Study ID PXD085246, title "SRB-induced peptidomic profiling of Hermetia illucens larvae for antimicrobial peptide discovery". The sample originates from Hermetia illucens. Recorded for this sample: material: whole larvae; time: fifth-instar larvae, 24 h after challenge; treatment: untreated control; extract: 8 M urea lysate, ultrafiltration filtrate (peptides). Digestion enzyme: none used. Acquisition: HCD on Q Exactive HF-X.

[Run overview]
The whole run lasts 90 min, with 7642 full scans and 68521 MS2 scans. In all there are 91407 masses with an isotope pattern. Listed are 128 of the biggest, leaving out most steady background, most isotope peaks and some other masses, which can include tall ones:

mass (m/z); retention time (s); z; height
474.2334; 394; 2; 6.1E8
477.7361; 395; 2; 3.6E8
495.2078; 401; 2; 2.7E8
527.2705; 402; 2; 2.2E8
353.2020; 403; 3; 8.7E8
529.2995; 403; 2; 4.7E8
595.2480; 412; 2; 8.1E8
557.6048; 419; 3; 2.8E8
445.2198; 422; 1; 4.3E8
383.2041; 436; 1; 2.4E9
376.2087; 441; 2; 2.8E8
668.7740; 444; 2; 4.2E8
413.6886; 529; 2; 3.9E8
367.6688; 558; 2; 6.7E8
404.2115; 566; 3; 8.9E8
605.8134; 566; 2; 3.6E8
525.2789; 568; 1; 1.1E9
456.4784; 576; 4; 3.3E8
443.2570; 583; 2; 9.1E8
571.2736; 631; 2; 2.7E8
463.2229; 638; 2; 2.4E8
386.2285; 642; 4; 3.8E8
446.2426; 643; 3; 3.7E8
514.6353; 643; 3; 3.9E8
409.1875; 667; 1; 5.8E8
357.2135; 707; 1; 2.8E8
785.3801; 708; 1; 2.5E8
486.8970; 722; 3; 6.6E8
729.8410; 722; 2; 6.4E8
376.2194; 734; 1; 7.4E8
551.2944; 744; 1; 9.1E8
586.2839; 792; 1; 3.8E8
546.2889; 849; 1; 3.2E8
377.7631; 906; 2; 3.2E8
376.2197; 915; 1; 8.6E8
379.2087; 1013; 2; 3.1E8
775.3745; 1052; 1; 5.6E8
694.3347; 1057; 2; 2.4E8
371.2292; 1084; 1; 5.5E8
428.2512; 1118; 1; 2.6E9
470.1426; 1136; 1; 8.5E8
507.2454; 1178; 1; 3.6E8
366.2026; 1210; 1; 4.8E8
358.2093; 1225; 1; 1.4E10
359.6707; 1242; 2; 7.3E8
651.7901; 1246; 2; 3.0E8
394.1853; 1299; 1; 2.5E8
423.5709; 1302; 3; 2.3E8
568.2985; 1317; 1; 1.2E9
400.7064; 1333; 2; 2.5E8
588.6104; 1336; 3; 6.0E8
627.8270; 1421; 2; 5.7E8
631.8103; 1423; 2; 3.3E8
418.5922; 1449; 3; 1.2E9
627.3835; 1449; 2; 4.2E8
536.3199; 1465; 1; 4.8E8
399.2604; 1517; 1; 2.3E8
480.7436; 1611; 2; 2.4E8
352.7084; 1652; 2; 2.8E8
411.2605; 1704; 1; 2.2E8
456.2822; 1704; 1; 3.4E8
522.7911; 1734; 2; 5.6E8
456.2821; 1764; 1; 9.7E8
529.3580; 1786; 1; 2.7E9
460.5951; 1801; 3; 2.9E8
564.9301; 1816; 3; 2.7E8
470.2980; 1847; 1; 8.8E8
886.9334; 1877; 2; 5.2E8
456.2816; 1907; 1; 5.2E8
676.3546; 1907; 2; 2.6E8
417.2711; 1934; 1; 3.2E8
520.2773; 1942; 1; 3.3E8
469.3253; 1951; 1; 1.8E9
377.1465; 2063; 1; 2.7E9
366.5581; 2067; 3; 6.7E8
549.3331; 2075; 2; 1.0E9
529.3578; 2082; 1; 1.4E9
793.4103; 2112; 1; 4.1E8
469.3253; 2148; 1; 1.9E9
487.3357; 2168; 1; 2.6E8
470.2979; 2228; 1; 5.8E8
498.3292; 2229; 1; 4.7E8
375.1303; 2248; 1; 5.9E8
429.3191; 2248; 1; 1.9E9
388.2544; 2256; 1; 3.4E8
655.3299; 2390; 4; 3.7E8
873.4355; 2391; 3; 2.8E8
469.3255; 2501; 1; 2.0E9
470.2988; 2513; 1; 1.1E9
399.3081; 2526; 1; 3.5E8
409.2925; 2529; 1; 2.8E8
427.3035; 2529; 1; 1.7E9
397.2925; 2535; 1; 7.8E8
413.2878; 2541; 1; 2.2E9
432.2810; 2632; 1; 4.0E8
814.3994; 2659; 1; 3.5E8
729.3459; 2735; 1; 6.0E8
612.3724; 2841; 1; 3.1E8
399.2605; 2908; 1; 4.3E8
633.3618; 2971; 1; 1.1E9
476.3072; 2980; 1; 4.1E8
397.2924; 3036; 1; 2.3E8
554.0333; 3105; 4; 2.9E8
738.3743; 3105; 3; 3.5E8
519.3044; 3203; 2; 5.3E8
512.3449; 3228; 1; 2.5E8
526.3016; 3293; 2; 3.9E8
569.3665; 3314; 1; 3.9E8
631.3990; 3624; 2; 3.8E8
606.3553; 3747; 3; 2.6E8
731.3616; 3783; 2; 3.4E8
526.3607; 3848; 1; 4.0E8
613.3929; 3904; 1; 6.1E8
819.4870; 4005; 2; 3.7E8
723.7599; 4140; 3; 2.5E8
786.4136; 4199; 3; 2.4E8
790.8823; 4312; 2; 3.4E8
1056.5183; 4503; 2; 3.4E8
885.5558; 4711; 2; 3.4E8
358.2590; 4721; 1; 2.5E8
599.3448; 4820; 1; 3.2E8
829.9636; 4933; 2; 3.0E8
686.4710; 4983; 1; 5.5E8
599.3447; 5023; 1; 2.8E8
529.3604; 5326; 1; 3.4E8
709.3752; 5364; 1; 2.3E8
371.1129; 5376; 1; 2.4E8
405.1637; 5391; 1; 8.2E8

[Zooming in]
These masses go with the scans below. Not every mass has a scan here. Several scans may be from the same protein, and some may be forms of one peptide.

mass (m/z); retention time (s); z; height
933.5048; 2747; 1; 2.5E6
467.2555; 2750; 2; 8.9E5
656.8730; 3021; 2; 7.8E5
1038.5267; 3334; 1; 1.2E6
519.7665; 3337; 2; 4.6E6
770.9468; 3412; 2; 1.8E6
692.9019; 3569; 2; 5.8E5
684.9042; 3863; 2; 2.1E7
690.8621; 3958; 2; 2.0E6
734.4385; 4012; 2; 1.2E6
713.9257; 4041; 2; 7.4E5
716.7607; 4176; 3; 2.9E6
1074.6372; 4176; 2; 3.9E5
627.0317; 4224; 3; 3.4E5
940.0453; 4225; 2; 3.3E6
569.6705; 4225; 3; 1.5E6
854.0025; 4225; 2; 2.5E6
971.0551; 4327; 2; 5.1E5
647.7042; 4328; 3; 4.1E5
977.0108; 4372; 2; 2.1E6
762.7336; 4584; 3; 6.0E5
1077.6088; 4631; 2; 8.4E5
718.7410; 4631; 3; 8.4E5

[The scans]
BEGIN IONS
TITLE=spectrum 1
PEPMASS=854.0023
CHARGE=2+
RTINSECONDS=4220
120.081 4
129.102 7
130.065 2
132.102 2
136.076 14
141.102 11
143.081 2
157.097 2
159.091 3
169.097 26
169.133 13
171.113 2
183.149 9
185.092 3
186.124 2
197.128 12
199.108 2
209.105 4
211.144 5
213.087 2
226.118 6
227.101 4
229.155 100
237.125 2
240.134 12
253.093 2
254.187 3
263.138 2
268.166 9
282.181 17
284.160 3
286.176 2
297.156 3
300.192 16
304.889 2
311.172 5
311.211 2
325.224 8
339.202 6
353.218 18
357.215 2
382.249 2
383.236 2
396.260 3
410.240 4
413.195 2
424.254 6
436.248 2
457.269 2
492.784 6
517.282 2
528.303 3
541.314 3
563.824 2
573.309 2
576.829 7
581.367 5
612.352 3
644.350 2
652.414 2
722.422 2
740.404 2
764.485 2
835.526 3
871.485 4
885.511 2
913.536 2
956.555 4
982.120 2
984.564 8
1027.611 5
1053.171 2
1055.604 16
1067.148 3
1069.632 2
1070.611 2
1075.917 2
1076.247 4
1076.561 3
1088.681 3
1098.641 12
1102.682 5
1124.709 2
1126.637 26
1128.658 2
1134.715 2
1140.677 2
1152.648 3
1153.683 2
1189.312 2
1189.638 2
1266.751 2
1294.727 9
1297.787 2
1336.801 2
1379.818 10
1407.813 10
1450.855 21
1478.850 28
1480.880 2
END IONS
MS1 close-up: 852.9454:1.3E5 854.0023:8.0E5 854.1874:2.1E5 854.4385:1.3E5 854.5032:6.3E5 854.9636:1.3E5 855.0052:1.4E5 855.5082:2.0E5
Assignments: {"229.155": "y2", "1478.850": "b16", "169.097": "internal AP", "1126.637": "b12", "1450.855": "y15-NH3", "353.218": "internal LAAP", "282.181": "y3-H2O", "300.192": "y3", "1055.604": "b11", "136.076": "Imm-Y", "169.133": "internal PV-CO", "197.128": "internal PV", "240.134": "b3", "1098.641": "a12", "141.102": "internal AP-CO", "1407.813": "b15", "1379.818": "a15", "1294.727": "b14", "268.166": "internal APV", "984.564": "b10", "492.784": "b10++", "339.202": "b4", "211.144": "y2-H2O", "581.367": "y6", "1027.611": "a11", "311.172": "internal AAPA", "871.485": "b9", "410.240": "b5", "528.303": "b11++", "612.352": "b13++", "573.309": "b6", "171.113": "internal VA", "436.248": "b9++", "132.102": "y1", "1134.715": "y12", "644.350": "b7", "652.414": "y7", "563.824": "b12++", "382.249": "a5", "143.081": "b2"}
Matches:
#1 AAPVAYAARLAAPAIAPL (0.99)
From: Calphotin-like (HERILL_LOCUS5707, A0A7R8UL47)

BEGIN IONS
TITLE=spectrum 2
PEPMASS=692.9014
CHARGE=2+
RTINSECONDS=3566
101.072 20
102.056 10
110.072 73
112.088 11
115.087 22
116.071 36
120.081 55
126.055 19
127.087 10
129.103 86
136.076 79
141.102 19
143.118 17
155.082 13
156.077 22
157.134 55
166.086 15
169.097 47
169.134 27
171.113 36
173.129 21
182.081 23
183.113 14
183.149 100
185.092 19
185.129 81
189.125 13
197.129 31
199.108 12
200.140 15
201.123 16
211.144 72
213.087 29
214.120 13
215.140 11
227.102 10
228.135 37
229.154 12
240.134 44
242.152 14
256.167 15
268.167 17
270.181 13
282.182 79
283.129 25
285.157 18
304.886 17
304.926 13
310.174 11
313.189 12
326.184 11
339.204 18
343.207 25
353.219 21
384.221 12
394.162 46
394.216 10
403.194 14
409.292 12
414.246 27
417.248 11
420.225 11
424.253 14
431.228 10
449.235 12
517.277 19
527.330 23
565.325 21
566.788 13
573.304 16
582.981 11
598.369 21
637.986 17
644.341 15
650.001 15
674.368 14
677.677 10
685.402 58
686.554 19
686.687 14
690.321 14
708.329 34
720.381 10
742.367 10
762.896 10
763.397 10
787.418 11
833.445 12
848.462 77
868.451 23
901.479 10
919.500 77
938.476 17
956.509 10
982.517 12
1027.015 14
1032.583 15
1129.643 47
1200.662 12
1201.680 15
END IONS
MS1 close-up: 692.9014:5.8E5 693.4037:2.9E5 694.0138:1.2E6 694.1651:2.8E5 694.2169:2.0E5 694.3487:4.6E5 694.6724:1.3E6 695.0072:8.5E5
Assignments: {"185.129": "b2", "136.076": "Imm-Y", "282.182": "internal IAP", "919.500": "y9", "848.462": "y8", "685.402": "y7", "157.134": "a2", "1129.643": "y11", "240.134": "internal APA", "414.246": "y4", "343.207": "y3", "527.330": "y5", "598.369": "y6", "565.325": "y11++", "353.219": "b4", "1032.583": "y10", "256.167": "b3", "1200.662": "y12", "326.184": "y3-NH3", "112.088": "Imm-R-NH3", "901.479": "y9-H2O"}
Matches:
#1 AIAPLAYSAIAPAR (0.99)
From: Calphotin-like (HERILL_LOCUS5707, A0A7R8UL47)

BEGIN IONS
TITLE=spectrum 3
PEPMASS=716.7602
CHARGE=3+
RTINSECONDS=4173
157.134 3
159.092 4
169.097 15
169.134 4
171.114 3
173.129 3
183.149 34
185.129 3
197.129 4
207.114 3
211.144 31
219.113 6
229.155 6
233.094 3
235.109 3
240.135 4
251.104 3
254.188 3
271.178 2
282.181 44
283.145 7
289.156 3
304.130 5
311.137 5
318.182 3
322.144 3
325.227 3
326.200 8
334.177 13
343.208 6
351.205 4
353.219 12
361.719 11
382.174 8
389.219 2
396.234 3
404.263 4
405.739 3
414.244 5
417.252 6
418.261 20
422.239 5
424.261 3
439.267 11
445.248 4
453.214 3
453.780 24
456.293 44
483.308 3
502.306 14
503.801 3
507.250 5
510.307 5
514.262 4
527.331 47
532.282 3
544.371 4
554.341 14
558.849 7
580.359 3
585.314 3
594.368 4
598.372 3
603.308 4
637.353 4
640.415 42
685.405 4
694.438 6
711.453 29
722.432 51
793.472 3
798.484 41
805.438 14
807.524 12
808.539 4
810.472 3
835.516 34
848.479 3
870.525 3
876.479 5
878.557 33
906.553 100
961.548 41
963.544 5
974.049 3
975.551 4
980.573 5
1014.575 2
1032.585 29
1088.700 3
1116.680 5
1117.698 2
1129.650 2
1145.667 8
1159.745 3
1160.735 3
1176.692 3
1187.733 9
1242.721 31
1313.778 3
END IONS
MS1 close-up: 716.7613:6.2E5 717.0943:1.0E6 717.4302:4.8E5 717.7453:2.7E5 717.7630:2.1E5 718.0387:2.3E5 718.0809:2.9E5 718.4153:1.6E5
Assignments: {"906.553": "b10", "722.432": "b8", "527.331": "y5", "282.181": "internal PAI", "456.293": "y4", "640.415": "y6", "798.484": "y8", "961.548": "y9", "835.516": "b9", "183.149": "internal PL-CO", "878.557": "a10", "211.144": "internal PL", "1242.721": "y12", "1032.585": "y10", "711.453": "y7", "453.780": "b10++", "418.261": "b9++", "169.097": "internal AP", "554.341": "b6", "502.306": "b11++", "807.524": "a9", "353.219": "internal LAAP", "361.719": "b8++", "439.267": "y4-NH3", "1187.733": "b13", "326.200": "b7++", "1145.667": "y11", "558.849": "b12++", "694.438": "a8", "1116.680": "b12", "510.307": "y5-NH3", "594.368": "b13++", "240.135": "internal AAP", "445.248": "internal PLAY", "185.129": "internal LA", "235.109": "internal AY", "233.094": "internal YS-H2O", "207.114": "internal AY-CO", "483.308": "b5", "396.234": "internal APAR", "157.134": "internal LA-CO", "1088.700": "a12", "251.104": "internal YS", "271.178": "y2-NH3", "1014.575": "y10-H2O"}
Matches:
#1 AARLAAPAIAPLAYSAIAPARL (0.99)
From: Calphotin-like (HERILL_LOCUS5707, A0A7R8UL47)

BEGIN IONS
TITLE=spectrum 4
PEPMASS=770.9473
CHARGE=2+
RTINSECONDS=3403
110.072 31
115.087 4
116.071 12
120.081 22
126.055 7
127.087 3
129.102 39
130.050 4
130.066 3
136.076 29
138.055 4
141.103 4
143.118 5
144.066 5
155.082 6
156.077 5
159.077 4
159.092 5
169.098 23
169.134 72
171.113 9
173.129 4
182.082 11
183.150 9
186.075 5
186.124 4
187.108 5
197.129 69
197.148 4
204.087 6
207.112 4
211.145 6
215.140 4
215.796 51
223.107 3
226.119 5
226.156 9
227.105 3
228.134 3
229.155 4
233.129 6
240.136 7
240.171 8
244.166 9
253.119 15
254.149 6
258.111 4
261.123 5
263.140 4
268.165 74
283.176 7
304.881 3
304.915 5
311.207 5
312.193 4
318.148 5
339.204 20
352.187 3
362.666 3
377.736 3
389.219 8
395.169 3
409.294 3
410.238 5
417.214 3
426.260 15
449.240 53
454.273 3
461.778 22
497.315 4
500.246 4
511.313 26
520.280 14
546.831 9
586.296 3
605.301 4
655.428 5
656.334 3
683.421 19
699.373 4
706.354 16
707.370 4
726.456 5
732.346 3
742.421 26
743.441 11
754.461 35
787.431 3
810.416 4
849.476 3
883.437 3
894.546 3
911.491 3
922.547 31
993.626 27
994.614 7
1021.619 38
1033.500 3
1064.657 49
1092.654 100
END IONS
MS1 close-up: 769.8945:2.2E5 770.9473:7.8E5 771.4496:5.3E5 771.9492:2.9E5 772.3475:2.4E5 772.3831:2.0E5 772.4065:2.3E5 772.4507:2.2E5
Assignments: {"1092.654": "b12", "268.165": "internal PAV", "449.240": "y4", "1064.657": "a12", "1021.619": "b11", "754.461": "b8", "922.547": "b10", "136.076": "Imm-Y", "993.626": "a11", "511.313": "b11++", "461.778": "b10++", "339.204": "internal APAV", "683.421": "b7", "426.260": "b9++", "253.119": "y2", "520.280": "y5", "182.082": "y1", "546.831": "b12++", "240.136": "internal APA", "655.428": "a7", "115.087": "a2", "787.431": "y8", "352.187": "y3", "377.736": "b8++"}
Matches:
#1 AAVRTAIAPAVAPVAY (0.99)
From: Calphotin-like (HERILL_LOCUS5707, A0A7R8UL47)

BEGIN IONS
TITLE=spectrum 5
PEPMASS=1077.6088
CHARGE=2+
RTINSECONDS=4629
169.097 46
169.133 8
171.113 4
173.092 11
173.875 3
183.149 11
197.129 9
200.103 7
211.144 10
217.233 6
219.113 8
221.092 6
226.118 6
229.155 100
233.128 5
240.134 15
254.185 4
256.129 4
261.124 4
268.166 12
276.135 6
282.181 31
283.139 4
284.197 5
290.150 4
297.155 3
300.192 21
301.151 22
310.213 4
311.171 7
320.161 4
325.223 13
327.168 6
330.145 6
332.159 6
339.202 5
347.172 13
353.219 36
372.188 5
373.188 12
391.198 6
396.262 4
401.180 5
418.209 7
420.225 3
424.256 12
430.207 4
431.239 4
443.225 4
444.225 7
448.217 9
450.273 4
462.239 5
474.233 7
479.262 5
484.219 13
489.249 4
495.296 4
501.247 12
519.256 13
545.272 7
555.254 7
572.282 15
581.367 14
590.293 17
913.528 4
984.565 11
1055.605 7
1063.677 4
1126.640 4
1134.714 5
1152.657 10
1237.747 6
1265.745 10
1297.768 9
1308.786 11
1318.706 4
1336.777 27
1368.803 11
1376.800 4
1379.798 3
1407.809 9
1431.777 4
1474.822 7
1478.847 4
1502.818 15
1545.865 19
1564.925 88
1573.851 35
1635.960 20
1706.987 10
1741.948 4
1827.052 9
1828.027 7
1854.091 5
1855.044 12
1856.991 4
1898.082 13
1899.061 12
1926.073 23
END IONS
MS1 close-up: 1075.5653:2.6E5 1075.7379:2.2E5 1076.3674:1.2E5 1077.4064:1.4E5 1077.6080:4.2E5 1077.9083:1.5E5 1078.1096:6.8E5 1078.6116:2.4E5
Compared with scan 1, this peptide measures about 447.21 Da heavier. Shared peaks include scan 1's y2, y3, y6 and y12. Shifted by that mass: that scan's b2 to 590.293 (b6 here), b9 to 1318.706 (b13 here), b10 to 1431.777 (b14 here), b11 to 1502.818 (b15 here), b12 to 1573.851 (b16 here).
Assignments: {"229.155": "y2", "1564.925": "y16", "169.097": "internal AP", "353.219": "internal LAAP", "1573.851": "b16", "282.181": "y3-H2O", "1926.073": "b20", "301.151": "b3", "300.192": "y3", "1635.960": "y17", "1545.865": "a16", "590.293": "b6", "572.282": "b6-H2O", "240.134": "internal AAP", "1502.818": "b15", "581.367": "y6", "519.256": "b5", "1898.082": "a20", "347.172": "internal AQF", "1855.044": "b19", "268.166": "internal APV", "501.247": "b5-H2O", "173.092": "b2", "1368.803": "y14", "211.144": "y2-H2O", "1706.987": "y18", "448.217": "b4", "197.129": "internal PV", "1297.768": "y13", "219.113": "internal FA", "169.133": "internal PV-CO", "418.209": "internal AQFA", "200.103": "internal AQ", "311.171": "internal AAPA", "1474.822": "a15", "276.135": "internal QF", "1854.091": "y19", "1134.714": "y12", "339.202": "internal AAPV", "1063.677": "y11", "290.150": "internal FAA", "1431.777": "b14", "1318.706": "b13", "283.139": "b3-H2O", "430.207": "b4-H2O", "450.273": "internal PAIAP", "171.113": "internal VA", "1741.948": "b18", "420.225": "a4"}
Matches:
#1 TAQFAAPVAYAARLAAPAIAPL (0.99)
From: Calphotin-like (HERILL_LOCUS5707, A0A7R8UL47)

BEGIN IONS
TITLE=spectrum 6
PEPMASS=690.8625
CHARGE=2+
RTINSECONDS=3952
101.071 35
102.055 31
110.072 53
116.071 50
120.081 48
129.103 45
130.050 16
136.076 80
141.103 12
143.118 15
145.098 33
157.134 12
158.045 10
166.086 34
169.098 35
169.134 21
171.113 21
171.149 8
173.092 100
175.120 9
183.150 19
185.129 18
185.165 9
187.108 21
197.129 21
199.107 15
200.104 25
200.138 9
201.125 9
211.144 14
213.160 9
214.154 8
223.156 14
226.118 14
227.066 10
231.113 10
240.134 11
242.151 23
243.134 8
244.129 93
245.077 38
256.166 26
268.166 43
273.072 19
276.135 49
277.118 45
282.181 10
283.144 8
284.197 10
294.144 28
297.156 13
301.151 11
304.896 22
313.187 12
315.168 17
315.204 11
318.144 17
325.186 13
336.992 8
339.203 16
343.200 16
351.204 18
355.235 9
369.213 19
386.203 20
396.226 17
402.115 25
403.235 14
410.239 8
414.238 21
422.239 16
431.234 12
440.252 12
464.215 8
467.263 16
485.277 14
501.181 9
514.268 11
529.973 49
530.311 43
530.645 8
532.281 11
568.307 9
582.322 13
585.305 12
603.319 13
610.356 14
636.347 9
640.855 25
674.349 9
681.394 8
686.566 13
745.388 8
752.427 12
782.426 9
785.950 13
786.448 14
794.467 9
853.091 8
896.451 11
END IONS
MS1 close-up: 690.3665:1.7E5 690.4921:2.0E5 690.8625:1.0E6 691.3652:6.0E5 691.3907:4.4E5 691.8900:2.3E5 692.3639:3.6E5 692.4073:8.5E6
Assignments: {"173.092": "b2", "244.129": "b3", "136.076": "Imm-Y", "276.135": "y2-H2O", "120.081": "Imm-F", "277.118": "y2-NH3", "268.166": "internal APV", "101.071": "Imm-Q", "166.086": "y1", "145.098": "a2", "294.144": "y2", "242.151": "internal AAV", "414.238": "b5", "396.226": "b5-H2O", "343.200": "b4", "467.263": "b6-H2O", "339.203": "internal VAAP", "226.118": "b3-H2O", "485.277": "b6", "325.186": "b4-H2O", "582.322": "b7", "313.187": "internal AAVA", "752.427": "b9", "240.134": "internal AAP", "301.151": "internal TAQ", "896.451": "y8", "315.204": "a4", "464.215": "internal YTAQ", "681.394": "b8"}
Matches:
#1 TAAVAAPVAYTAQF (0.99)
From: Calphotin-like (HERILL_LOCUS5707, A0A7R8UL47)

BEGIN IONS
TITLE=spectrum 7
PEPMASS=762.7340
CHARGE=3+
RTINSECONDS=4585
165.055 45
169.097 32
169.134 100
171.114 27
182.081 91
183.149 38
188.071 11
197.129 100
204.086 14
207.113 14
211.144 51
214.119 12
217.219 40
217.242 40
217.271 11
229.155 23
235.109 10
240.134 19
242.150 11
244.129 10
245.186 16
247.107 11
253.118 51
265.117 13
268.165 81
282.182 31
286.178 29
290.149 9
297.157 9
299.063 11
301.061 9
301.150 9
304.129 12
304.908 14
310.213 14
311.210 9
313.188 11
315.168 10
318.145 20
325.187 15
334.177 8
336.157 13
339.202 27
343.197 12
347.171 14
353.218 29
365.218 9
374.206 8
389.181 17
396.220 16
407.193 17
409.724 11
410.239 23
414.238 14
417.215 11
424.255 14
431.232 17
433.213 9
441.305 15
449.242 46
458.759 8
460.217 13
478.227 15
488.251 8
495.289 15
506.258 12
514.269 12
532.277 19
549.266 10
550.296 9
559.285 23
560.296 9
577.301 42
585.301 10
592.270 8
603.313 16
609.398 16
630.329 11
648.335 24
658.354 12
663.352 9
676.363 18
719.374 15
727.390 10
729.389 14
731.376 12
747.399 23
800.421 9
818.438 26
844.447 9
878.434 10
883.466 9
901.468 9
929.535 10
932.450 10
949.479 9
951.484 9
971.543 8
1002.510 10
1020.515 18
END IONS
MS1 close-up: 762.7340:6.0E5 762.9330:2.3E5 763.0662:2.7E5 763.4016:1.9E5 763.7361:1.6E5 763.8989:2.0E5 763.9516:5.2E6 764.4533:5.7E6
Assignments: {"182.081": "y1", "268.165": "internal APV", "253.118": "y2", "449.242": "y4", "577.301": "b6", "171.114": "b2", "339.202": "internal VAAP", "818.438": "b9", "559.285": "b6-H2O", "747.399": "b8", "318.145": "internal AYT-H2O", "532.277": "internal PVAYT", "240.134": "internal AAP", "676.363": "b7", "1020.515": "y10-H2O", "407.193": "internal AYTA", "431.232": "y4-H2O", "603.313": "internal PVAYTA", "729.389": "b8-H2O", "347.171": "internal AQF", "336.157": "internal AYT", "658.354": "b7-H2O", "343.197": "internal TAAV", "506.258": "b5", "313.188": "internal AAVA", "242.150": "internal AAV", "417.215": "b4-H2O", "244.129": "internal TAA", "235.109": "y2-H2O", "800.421": "b9-H2O", "290.149": "internal FAA", "301.150": "internal TAQ", "334.177": "b3", "488.251": "b5-H2O"}
Matches:
#1 VAYTAAVAAPVAYTAQFAAPVAY (0.90)
From: Calphotin-like (HERILL_LOCUS5707, A0A7R8UL47)

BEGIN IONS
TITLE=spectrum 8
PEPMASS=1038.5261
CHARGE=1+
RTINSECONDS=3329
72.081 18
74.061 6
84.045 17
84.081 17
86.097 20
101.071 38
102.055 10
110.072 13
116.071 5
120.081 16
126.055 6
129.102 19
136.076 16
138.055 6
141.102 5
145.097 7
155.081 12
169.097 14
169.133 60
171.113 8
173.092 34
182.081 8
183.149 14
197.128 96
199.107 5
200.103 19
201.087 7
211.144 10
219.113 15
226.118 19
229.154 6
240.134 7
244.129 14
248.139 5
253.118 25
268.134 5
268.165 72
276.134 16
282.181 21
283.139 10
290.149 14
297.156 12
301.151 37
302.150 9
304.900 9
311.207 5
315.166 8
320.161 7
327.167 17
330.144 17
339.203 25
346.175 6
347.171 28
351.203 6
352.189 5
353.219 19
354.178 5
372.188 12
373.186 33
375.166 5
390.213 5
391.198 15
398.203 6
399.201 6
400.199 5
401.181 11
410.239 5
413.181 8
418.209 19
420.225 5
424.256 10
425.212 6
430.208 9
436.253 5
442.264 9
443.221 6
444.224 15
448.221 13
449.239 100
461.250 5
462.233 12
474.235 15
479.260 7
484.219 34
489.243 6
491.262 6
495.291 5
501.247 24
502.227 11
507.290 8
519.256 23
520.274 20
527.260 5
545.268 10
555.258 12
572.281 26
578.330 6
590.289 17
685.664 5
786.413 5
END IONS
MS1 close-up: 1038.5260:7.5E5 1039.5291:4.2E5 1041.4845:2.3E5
Against scan 5, this peptide measures about 1115.68 Da lighter. Recurring here: that scan's b2, b3, b4, b5 and b6. Shifted by that mass: scan 5's y13 to 182.081 (y1 here), y14 to 253.118 (y2 here), y16 to 449.239 (y4 here), y17 to 520.274 (y5 here).
Assignments: {"449.239": "y4", "268.165": "internal APV", "101.071": "Imm-Q", "301.151": "b3", "173.092": "b2", "347.171": "internal AQF", "572.281": "b6-H2O", "253.118": "y2", "339.203": "internal AAPV", "501.247": "b5-H2O", "519.256": "b5", "520.274": "y5", "418.209": "internal AQFA", "72.081": "Imm-V", "84.045": "Imm-Q-NH3", "590.289": "b6", "120.081": "Imm-F", "136.076": "Imm-Y", "290.149": "internal FAA", "448.221": "b4", "502.227": "b5-NH3", "182.081": "y1", "145.097": "a2", "240.134": "internal AAP", "74.061": "a1", "491.262": "a5", "420.225": "a4", "786.413": "b8", "352.189": "y3"}
Matches:
#1 TAQFAAPVAY (0.99)
From: Calphotin-like (HERILL_LOCUS5707, A0A7R8UL47)

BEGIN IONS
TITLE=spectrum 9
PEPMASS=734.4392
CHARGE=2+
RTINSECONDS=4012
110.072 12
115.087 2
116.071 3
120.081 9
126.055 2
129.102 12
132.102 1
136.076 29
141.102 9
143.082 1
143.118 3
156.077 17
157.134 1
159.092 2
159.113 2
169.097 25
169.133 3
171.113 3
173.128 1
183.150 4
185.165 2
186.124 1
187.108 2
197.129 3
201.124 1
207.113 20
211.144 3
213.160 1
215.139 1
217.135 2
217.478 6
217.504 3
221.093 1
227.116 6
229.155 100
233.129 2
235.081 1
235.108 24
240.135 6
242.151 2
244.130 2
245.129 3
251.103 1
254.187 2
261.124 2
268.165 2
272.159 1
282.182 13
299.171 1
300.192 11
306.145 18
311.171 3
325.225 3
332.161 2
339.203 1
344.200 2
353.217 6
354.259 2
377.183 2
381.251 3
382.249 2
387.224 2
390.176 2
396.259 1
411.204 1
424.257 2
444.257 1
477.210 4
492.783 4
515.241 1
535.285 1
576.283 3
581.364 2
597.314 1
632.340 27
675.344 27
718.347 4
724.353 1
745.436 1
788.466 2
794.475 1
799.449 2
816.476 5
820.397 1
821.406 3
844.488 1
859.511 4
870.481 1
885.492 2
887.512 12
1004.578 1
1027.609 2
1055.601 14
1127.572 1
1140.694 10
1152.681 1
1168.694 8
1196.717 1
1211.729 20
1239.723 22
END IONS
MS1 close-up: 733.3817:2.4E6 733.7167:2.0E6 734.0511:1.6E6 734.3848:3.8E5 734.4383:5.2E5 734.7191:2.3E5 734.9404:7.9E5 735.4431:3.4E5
Relative to scan 1, this peptide measures about 239.13 Da lighter. The peaks in common include scan 1's y1, y2, y3 and y6. Moved by the same mass, divided by the ion's charge: scan 1's b5 to 171.113 (b2 here), b10 to 745.436 (b7 here), b11 to 816.476 (b8 here), b12 to 887.512 (b9 here), b12++ to 444.257 (b9++ here).
Assignments: {"229.155": "y2", "136.076": "Imm-Y", "169.097": "internal AP", "235.108": "internal AY", "1239.723": "b13", "207.113": "internal AY-CO", "1211.729": "a13", "306.145": "internal AYA", "1055.601": "b11", "282.182": "y3-H2O", "887.512": "b9", "300.192": "y3", "1140.694": "a12", "141.102": "internal AP-CO", "1168.694": "b12", "240.135": "internal AAP", "353.217": "internal LAAP", "816.476": "b8", "492.783": "b10++", "859.511": "a9", "171.113": "b2", "211.144": "y2-H2O", "311.171": "internal AAPA", "143.118": "a2", "115.087": "internal AA-CO", "377.183": "internal AYAA", "581.364": "y6", "799.449": "b8-NH3", "1027.609": "a11", "870.481": "b9-NH3", "444.257": "b9++", "143.082": "internal AA", "132.102": "y1", "745.436": "b7"}
Matches:
#1 VAYAARLAAPAIAPL (0.99)
From: Calphotin-like (HERILL_LOCUS5707, A0A7R8UL47)

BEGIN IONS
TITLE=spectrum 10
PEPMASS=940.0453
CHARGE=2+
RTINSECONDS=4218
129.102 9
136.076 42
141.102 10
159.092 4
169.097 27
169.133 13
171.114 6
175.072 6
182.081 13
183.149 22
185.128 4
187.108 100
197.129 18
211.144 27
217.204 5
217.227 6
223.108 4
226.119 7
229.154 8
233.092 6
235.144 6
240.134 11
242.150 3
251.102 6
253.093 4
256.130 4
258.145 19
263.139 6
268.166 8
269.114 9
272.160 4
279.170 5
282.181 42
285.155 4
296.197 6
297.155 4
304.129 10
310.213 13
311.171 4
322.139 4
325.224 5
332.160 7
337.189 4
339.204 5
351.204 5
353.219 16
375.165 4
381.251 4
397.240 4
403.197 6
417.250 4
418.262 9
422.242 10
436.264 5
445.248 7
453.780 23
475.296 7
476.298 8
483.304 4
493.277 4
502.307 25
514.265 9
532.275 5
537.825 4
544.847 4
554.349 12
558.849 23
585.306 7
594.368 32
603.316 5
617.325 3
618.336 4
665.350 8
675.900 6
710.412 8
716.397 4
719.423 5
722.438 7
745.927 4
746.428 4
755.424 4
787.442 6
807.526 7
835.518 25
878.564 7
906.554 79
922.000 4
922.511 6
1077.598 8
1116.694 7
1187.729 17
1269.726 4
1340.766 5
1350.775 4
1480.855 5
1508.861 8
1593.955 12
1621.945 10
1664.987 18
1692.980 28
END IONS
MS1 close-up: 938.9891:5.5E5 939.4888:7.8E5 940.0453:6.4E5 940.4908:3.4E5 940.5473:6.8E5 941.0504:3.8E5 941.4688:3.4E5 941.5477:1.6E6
Relative to scan 3, this peptide measures about 269.18 Da lighter. The peaks in common include scan 3's b9, b10, b10++, b11++, b12, b12++, b13 and b13++. Moved by the same mass: scan 3's y4 to 187.108 (y2 here), y5 to 258.145 (y3 here).
Assignments: {"187.108": "y2", "906.554": "b10", "282.181": "internal PAI", "136.076": "Imm-Y", "594.368": "b13++", "1692.980": "b18", "169.097": "y2-H2O", "211.144": "internal PL", "835.518": "b9", "502.307": "b11++", "558.849": "b12++", "453.780": "b10++", "183.149": "internal PL-CO", "258.145": "y3", "1664.987": "a18", "1187.729": "b13", "353.219": "y4-H2O", "1593.955": "a17", "240.134": "y3-H2O", "304.129": "internal AYS-H2O", "1621.945": "b17", "710.412": "b15-H2O++", "1508.861": "b16", "1116.694": "b12", "878.564": "a10", "722.438": "b8", "445.248": "internal PLAY", "807.526": "a9", "675.900": "b14++", "251.102": "internal YS", "233.092": "internal YS-H2O", "603.316": "internal PLAYSA", "532.275": "internal PLAYS", "746.428": "b16-NH3++", "223.108": "internal YS-CO", "483.304": "b5", "745.927": "b16-H2O++", "185.128": "internal LA", "311.171": "internal AAPA", "322.139": "internal AYS", "272.160": "internal SAI"}
Matches:
#1 AARLAAPAIAPLAYSAIAPA (0.99)
From: Calphotin-like (HERILL_LOCUS5707, A0A7R8UL47)

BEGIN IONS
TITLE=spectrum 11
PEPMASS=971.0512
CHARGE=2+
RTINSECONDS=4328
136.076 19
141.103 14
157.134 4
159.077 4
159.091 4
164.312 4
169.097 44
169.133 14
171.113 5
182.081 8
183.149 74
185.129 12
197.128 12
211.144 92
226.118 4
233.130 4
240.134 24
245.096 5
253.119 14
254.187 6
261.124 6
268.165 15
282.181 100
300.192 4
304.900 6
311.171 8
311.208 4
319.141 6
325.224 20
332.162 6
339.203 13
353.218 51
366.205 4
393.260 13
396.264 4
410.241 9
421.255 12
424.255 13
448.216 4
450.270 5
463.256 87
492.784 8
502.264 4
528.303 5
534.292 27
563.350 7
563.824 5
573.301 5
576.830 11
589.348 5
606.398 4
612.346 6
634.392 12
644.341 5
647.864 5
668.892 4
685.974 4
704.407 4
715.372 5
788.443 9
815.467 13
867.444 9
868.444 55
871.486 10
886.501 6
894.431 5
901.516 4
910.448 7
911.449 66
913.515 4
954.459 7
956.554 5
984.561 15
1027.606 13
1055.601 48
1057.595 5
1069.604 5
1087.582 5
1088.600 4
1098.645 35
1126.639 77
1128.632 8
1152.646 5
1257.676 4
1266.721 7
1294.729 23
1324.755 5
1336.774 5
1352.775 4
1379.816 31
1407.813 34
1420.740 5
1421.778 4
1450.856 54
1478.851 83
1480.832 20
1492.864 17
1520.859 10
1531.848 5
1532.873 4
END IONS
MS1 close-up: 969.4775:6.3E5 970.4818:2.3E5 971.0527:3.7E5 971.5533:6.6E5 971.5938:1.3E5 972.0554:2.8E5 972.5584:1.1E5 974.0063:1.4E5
Compared with scan 1, this peptide measures about 234.10 Da heavier. The peaks in common include scan 1's b11, b11++, b12, b12++, b13++, b14, b15 and b16. Moved by the same mass: that scan's y1 to 366.205 (y3 here), y2 to 463.256 (y4 here), y3 to 534.292 (y5 here), y6 to 815.467 (y8 here), y7 to 886.501 (y9 here).
Assignments: {"282.181": "internal PAI", "463.256": "y4", "1478.851": "b16", "1126.639": "b12", "1450.856": "a16", "353.218": "internal LAAP", "1055.601": "b11", "1098.645": "a12", "1407.813": "b15", "1379.816": "a15", "534.292": "y5", "240.134": "b3", "1294.729": "b14", "136.076": "Imm-Y", "268.165": "internal APV", "984.561": "b10", "253.119": "y2", "815.467": "y8", "1027.606": "a11", "339.203": "b4", "871.486": "b9", "410.241": "b5", "492.784": "b10++", "311.171": "internal AAPA", "182.081": "y1", "612.346": "b13++", "886.501": "y9", "573.301": "b6", "1531.848": "y15", "563.824": "b12++", "647.864": "b14++", "528.303": "b11++", "450.270": "internal PAIAP", "715.372": "b8", "644.341": "b7", "502.264": "internal PVAYA", "366.205": "y3", "704.407": "b15++", "311.208": "a4"}
Matches:
#1 AAPVAYAARLAAPAIAPLAY (0.99)
From: Calphotin-like (HERILL_LOCUS5707, A0A7R8UL47)

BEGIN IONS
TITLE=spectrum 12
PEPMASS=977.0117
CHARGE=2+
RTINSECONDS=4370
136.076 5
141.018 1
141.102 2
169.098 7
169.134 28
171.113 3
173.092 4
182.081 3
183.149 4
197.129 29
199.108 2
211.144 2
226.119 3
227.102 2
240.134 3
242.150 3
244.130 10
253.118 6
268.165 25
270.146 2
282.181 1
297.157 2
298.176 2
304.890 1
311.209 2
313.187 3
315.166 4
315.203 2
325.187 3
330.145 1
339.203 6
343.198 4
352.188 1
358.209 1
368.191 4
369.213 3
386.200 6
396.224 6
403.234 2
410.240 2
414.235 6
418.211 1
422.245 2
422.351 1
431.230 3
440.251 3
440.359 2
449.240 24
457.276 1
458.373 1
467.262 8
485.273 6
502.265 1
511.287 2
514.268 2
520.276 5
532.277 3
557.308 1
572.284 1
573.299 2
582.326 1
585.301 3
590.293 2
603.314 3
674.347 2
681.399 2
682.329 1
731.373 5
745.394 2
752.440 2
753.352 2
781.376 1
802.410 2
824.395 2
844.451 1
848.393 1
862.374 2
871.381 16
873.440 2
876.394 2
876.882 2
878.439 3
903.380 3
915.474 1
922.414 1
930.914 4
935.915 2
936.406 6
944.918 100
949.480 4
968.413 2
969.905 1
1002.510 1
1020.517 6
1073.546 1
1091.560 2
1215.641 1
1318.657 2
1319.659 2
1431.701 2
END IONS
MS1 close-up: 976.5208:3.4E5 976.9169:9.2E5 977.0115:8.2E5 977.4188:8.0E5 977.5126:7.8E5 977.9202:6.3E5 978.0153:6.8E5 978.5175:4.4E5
Against scan 7, this peptide measures about 333.17 Da lighter. Shared peaks include that scan's y1, y2 and y4. Shifted by that mass: that scan's b5 to 173.092 (b2 here), b6 to 244.130 (b3 here), b7 to 343.198 (b4 here), b8 to 414.235 (b5 here), b9 to 485.273 (b6 here).
Assignments: {"268.165": "internal APV", "449.240": "y4", "244.130": "b3", "467.262": "b6-H2O", "485.273": "b6", "339.203": "internal VAAP", "253.118": "y2", "414.235": "b5", "396.224": "b5-H2O", "1020.517": "y10-H2O", "136.076": "Imm-Y", "520.276": "y5", "173.092": "b2", "343.198": "b4", "182.081": "y1", "240.134": "internal AAP", "431.230": "y4-H2O", "603.314": "internal PVAYTA", "242.150": "internal AAV", "532.277": "internal PVAYT", "226.119": "b3-H2O", "325.187": "b4-H2O", "313.187": "internal AAVA", "315.203": "a4", "681.399": "b8", "1215.641": "b13", "582.326": "b7", "418.211": "internal AQFA", "352.188": "y3", "457.276": "a6"}
Matches:
#1 TAAVAAPVAYTAQFAAPVAY (0.99)
From: Calphotin-like (HERILL_LOCUS5707, A0A7R8UL47)

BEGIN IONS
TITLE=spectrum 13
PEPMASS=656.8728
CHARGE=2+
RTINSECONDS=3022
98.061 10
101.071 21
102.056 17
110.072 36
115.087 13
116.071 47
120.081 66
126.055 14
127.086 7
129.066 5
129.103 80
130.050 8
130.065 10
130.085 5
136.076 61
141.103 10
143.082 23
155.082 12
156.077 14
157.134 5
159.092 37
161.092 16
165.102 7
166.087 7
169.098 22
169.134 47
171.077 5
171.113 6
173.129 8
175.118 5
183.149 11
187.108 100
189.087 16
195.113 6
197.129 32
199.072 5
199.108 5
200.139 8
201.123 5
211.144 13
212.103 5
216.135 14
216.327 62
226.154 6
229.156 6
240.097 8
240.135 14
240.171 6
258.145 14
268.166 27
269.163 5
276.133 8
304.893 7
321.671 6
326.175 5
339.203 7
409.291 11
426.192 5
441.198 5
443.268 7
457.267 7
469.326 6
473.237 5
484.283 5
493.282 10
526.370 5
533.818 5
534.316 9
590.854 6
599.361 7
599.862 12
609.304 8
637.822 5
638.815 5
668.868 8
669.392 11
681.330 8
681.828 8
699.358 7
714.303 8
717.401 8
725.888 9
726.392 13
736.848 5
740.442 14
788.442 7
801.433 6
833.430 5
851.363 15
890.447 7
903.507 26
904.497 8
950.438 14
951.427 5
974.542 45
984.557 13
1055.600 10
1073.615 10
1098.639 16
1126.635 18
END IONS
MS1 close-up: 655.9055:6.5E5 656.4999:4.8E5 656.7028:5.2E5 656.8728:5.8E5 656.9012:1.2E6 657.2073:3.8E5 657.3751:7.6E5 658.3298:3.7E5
Relative to scan 1, the neutral mass is about 394.26 Da lighter. Shared peaks include scan 1's b2, b3, b4, b10, b11 and b12. Shifted by that mass: that scan's y6 to 187.108 (y2 here), y12 to 740.442 (y8 here).
Assignments: {"187.108": "y2", "136.076": "Imm-Y", "974.542": "y10", "268.166": "internal APV", "903.507": "y9", "143.082": "b2", "169.098": "y2-H2O", "1126.635": "b12", "1098.639": "a12", "240.135": "b3", "740.442": "y8", "258.145": "y3", "115.087": "a2", "984.557": "b10", "1055.600": "b11", "1073.615": "y11", "339.203": "b4"}
Matches:
#1 AAPVAYAARLAAPA (0.99)
From: Calphotin-like (HERILL_LOCUS5707, A0A7R8UL47)

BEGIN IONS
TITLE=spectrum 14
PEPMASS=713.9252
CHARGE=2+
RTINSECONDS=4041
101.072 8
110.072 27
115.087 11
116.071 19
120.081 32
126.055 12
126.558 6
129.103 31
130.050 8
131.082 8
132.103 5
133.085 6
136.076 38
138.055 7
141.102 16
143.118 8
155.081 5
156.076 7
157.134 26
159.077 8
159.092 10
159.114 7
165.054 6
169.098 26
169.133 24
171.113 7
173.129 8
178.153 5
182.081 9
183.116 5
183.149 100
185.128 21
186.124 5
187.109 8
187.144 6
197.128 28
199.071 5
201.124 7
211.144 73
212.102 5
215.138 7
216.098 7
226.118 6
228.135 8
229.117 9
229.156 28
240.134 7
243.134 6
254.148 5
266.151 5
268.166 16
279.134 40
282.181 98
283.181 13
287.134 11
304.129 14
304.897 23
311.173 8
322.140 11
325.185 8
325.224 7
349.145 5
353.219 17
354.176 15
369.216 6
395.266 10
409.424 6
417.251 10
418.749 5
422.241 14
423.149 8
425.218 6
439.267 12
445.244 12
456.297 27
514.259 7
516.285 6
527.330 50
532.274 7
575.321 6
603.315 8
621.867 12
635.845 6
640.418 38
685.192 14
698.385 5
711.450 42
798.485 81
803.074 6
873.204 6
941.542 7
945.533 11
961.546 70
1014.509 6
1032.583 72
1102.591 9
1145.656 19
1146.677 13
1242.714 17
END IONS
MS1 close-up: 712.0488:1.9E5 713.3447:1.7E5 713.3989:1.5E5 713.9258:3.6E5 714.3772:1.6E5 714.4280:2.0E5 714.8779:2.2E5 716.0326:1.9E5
Against scan 3, the neutral mass is about 721.42 Da lighter. Shared peaks include scan 3's y5, y6, y7, y8, y9, y10, y11 and y12. Moved by the same mass: that scan's b10 to 185.128 (b2 here), b12 to 395.266 (b4 here).
Assignments: {"282.181": "b3", "798.485": "y8", "1032.583": "y10", "961.546": "y9", "527.330": "y5", "711.450": "y7", "640.418": "y6", "136.076": "Imm-Y", "456.297": "y4", "157.134": "a2", "185.128": "b2", "1145.656": "y11", "353.219": "internal APLA", "1242.714": "y12", "304.129": "internal AYS-H2O", "445.244": "internal PLAY", "439.267": "y4-NH3", "621.867": "y12++", "322.140": "internal AYS", "395.266": "b4", "603.315": "internal PLAYSA", "240.134": "internal APA", "532.274": "internal PLAYS", "698.385": "b7-H2O", "132.103": "y1"}
Matches:
#1 IAPLAYSAIAPARL (0.99)
From: Calphotin-like (HERILL_LOCUS5707, A0A7R8UL47)

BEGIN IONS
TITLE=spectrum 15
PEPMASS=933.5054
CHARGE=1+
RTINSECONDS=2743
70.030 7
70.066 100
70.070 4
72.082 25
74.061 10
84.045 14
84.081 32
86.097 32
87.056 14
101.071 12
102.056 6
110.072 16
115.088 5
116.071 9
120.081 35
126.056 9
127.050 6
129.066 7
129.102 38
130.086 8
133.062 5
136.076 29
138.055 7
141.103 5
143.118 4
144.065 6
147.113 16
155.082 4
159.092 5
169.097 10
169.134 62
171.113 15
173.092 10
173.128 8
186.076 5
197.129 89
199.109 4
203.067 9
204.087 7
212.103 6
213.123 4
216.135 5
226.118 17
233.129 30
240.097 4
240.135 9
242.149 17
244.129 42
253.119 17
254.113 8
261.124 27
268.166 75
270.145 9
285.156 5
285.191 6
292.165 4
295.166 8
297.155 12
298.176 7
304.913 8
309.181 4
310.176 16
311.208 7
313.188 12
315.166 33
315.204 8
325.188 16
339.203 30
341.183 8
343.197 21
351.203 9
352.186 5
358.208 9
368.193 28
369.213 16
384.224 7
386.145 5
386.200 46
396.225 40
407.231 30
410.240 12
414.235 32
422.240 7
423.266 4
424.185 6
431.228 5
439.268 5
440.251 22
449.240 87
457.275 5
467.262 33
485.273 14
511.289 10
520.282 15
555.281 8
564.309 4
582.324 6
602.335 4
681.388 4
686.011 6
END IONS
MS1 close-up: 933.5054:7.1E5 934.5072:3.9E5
Relative to scan 6, the neutral mass is about 447.21 Da lighter. Recurring here: scan 6's b2, b3, b4, b5, b6, b7 and b8. Shifted by that mass: that scan's y8 to 449.240 (y4 here).
Assignments: {"70.066": "Imm-P", "449.240": "y4", "268.166": "internal APV", "244.129": "b3", "396.225": "b5-H2O", "467.262": "b6-H2O", "414.235": "b5", "339.203": "internal VAAP", "136.076": "Imm-Y", "72.082": "Imm-V", "343.197": "b4", "253.119": "y2", "242.149": "internal AAV", "520.282": "y5", "485.273": "b6", "313.188": "internal AAVA", "74.061": "a1", "173.092": "b2", "240.135": "internal AAP", "315.204": "a4", "582.324": "b7", "352.186": "y3", "457.275": "a6", "216.135": "a3", "431.228": "y4-H2O", "564.309": "b7-H2O", "681.388": "b8"}
Matches:
#1 TAAVAAPVAY (0.98)
From: Calphotin-like (HERILL_LOCUS5707, A0A7R8UL47)

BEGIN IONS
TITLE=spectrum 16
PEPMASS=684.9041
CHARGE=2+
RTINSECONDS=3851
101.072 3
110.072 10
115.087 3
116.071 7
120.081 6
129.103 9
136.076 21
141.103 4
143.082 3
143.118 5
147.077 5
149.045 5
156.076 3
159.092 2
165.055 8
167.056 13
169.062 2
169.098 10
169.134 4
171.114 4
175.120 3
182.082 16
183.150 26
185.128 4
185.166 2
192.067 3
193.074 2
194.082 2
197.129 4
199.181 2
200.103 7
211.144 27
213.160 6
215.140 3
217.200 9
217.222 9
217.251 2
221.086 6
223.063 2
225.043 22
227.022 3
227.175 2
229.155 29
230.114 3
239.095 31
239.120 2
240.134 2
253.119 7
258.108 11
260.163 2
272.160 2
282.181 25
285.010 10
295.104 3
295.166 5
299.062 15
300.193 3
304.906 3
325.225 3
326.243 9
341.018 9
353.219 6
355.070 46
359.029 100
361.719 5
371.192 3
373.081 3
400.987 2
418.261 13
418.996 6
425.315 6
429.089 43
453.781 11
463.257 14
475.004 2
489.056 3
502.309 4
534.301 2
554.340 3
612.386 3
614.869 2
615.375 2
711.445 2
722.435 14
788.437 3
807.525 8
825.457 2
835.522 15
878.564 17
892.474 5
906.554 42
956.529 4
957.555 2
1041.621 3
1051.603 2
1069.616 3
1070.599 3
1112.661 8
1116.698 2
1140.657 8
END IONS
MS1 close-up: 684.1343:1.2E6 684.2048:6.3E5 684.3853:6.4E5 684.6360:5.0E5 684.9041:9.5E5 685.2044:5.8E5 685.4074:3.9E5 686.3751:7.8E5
Relative to scan 10, this peptide measures about 510.28 Da lighter. Shared peaks include scan 10's b8, b9, b10, b10++, b11++ and b12.
Assignments: {"906.554": "b10", "136.076": "Imm-Y", "878.564": "a10", "182.082": "y1", "835.522": "b9", "463.257": "y4", "722.435": "b8", "418.261": "b9++", "453.781": "b10++", "807.525": "a9", "253.119": "y2", "361.719": "b8++", "502.309": "b11++", "554.340": "b6", "143.082": "b2", "115.087": "a2", "957.555": "y10", "1116.698": "b12", "534.301": "y5"}
Matches:
#1 AARLAAPAIAPLAY (0.99)
From: Calphotin-like (HERILL_LOCUS5707, A0A7R8UL47)

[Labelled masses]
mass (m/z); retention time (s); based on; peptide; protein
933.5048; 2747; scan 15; TAAVAAPVAY; Calphotin-like (A0A7R8UL47)
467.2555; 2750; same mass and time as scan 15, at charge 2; TAAVAAPVAY; Calphotin-like (A0A7R8UL47)
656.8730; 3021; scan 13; AAPVAYAARLAAPA; Calphotin-like (A0A7R8UL47)
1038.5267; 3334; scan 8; TAQFAAPVAY; Calphotin-like (A0A7R8UL47)
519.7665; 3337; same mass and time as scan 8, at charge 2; TAQFAAPVAY; Calphotin-like (A0A7R8UL47)
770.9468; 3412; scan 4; AAVRTAIAPAVAPVAY; Calphotin-like (A0A7R8UL47)
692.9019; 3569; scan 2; AIAPLAYSAIAPAR; Calphotin-like (A0A7R8UL47)
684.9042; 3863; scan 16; AARLAAPAIAPLAY; Calphotin-like (A0A7R8UL47)
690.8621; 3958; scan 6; TAAVAAPVAYTAQF; Calphotin-like (A0A7R8UL47)
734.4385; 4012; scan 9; VAYAARLAAPAIAPL; Calphotin-like (A0A7R8UL47)
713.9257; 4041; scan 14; IAPLAYSAIAPARL; Calphotin-like (A0A7R8UL47)
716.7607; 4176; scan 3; AARLAAPAIAPLAYSAIAPARL; Calphotin-like (A0A7R8UL47)
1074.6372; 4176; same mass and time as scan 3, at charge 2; AARLAAPAIAPLAYSAIAPARL; Calphotin-like (A0A7R8UL47)
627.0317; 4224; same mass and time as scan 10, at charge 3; AARLAAPAIAPLAYSAIAPA; Calphotin-like (A0A7R8UL47)
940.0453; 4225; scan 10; AARLAAPAIAPLAYSAIAPA; Calphotin-like (A0A7R8UL47)
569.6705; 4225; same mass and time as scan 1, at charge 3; AAPVAYAARLAAPAIAPL; Calphotin-like (A0A7R8UL47)
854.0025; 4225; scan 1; AAPVAYAARLAAPAIAPL; Calphotin-like (A0A7R8UL47)
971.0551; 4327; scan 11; AAPVAYAARLAAPAIAPLAY; Calphotin-like (A0A7R8UL47)
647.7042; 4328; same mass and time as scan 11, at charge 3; AAPVAYAARLAAPAIAPLAY; Calphotin-like (A0A7R8UL47)
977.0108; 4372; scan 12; TAAVAAPVAYTAQFAAPVAY; Calphotin-like (A0A7R8UL47)
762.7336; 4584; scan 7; VAYTAAVAAPVAYTAQFAAPVAY; Calphotin-like (A0A7R8UL47)
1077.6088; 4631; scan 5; TAQFAAPVAYAARLAAPAIAPL; Calphotin-like (A0A7R8UL47)
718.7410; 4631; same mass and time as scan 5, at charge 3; TAQFAAPVAYAARLAAPAIAPL; Calphotin-like (A0A7R8UL47)

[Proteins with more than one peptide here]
- Scans 1, 2, 3, 4, 5, 6, 7, 8, 9, 10, 11, 12, 13, 14, 15 and 16: 16 peptides of Calphotin-like (HERILL_LOCUS5707, A0A7R8UL47). These scans cover residues 199-256 of its 387 residues.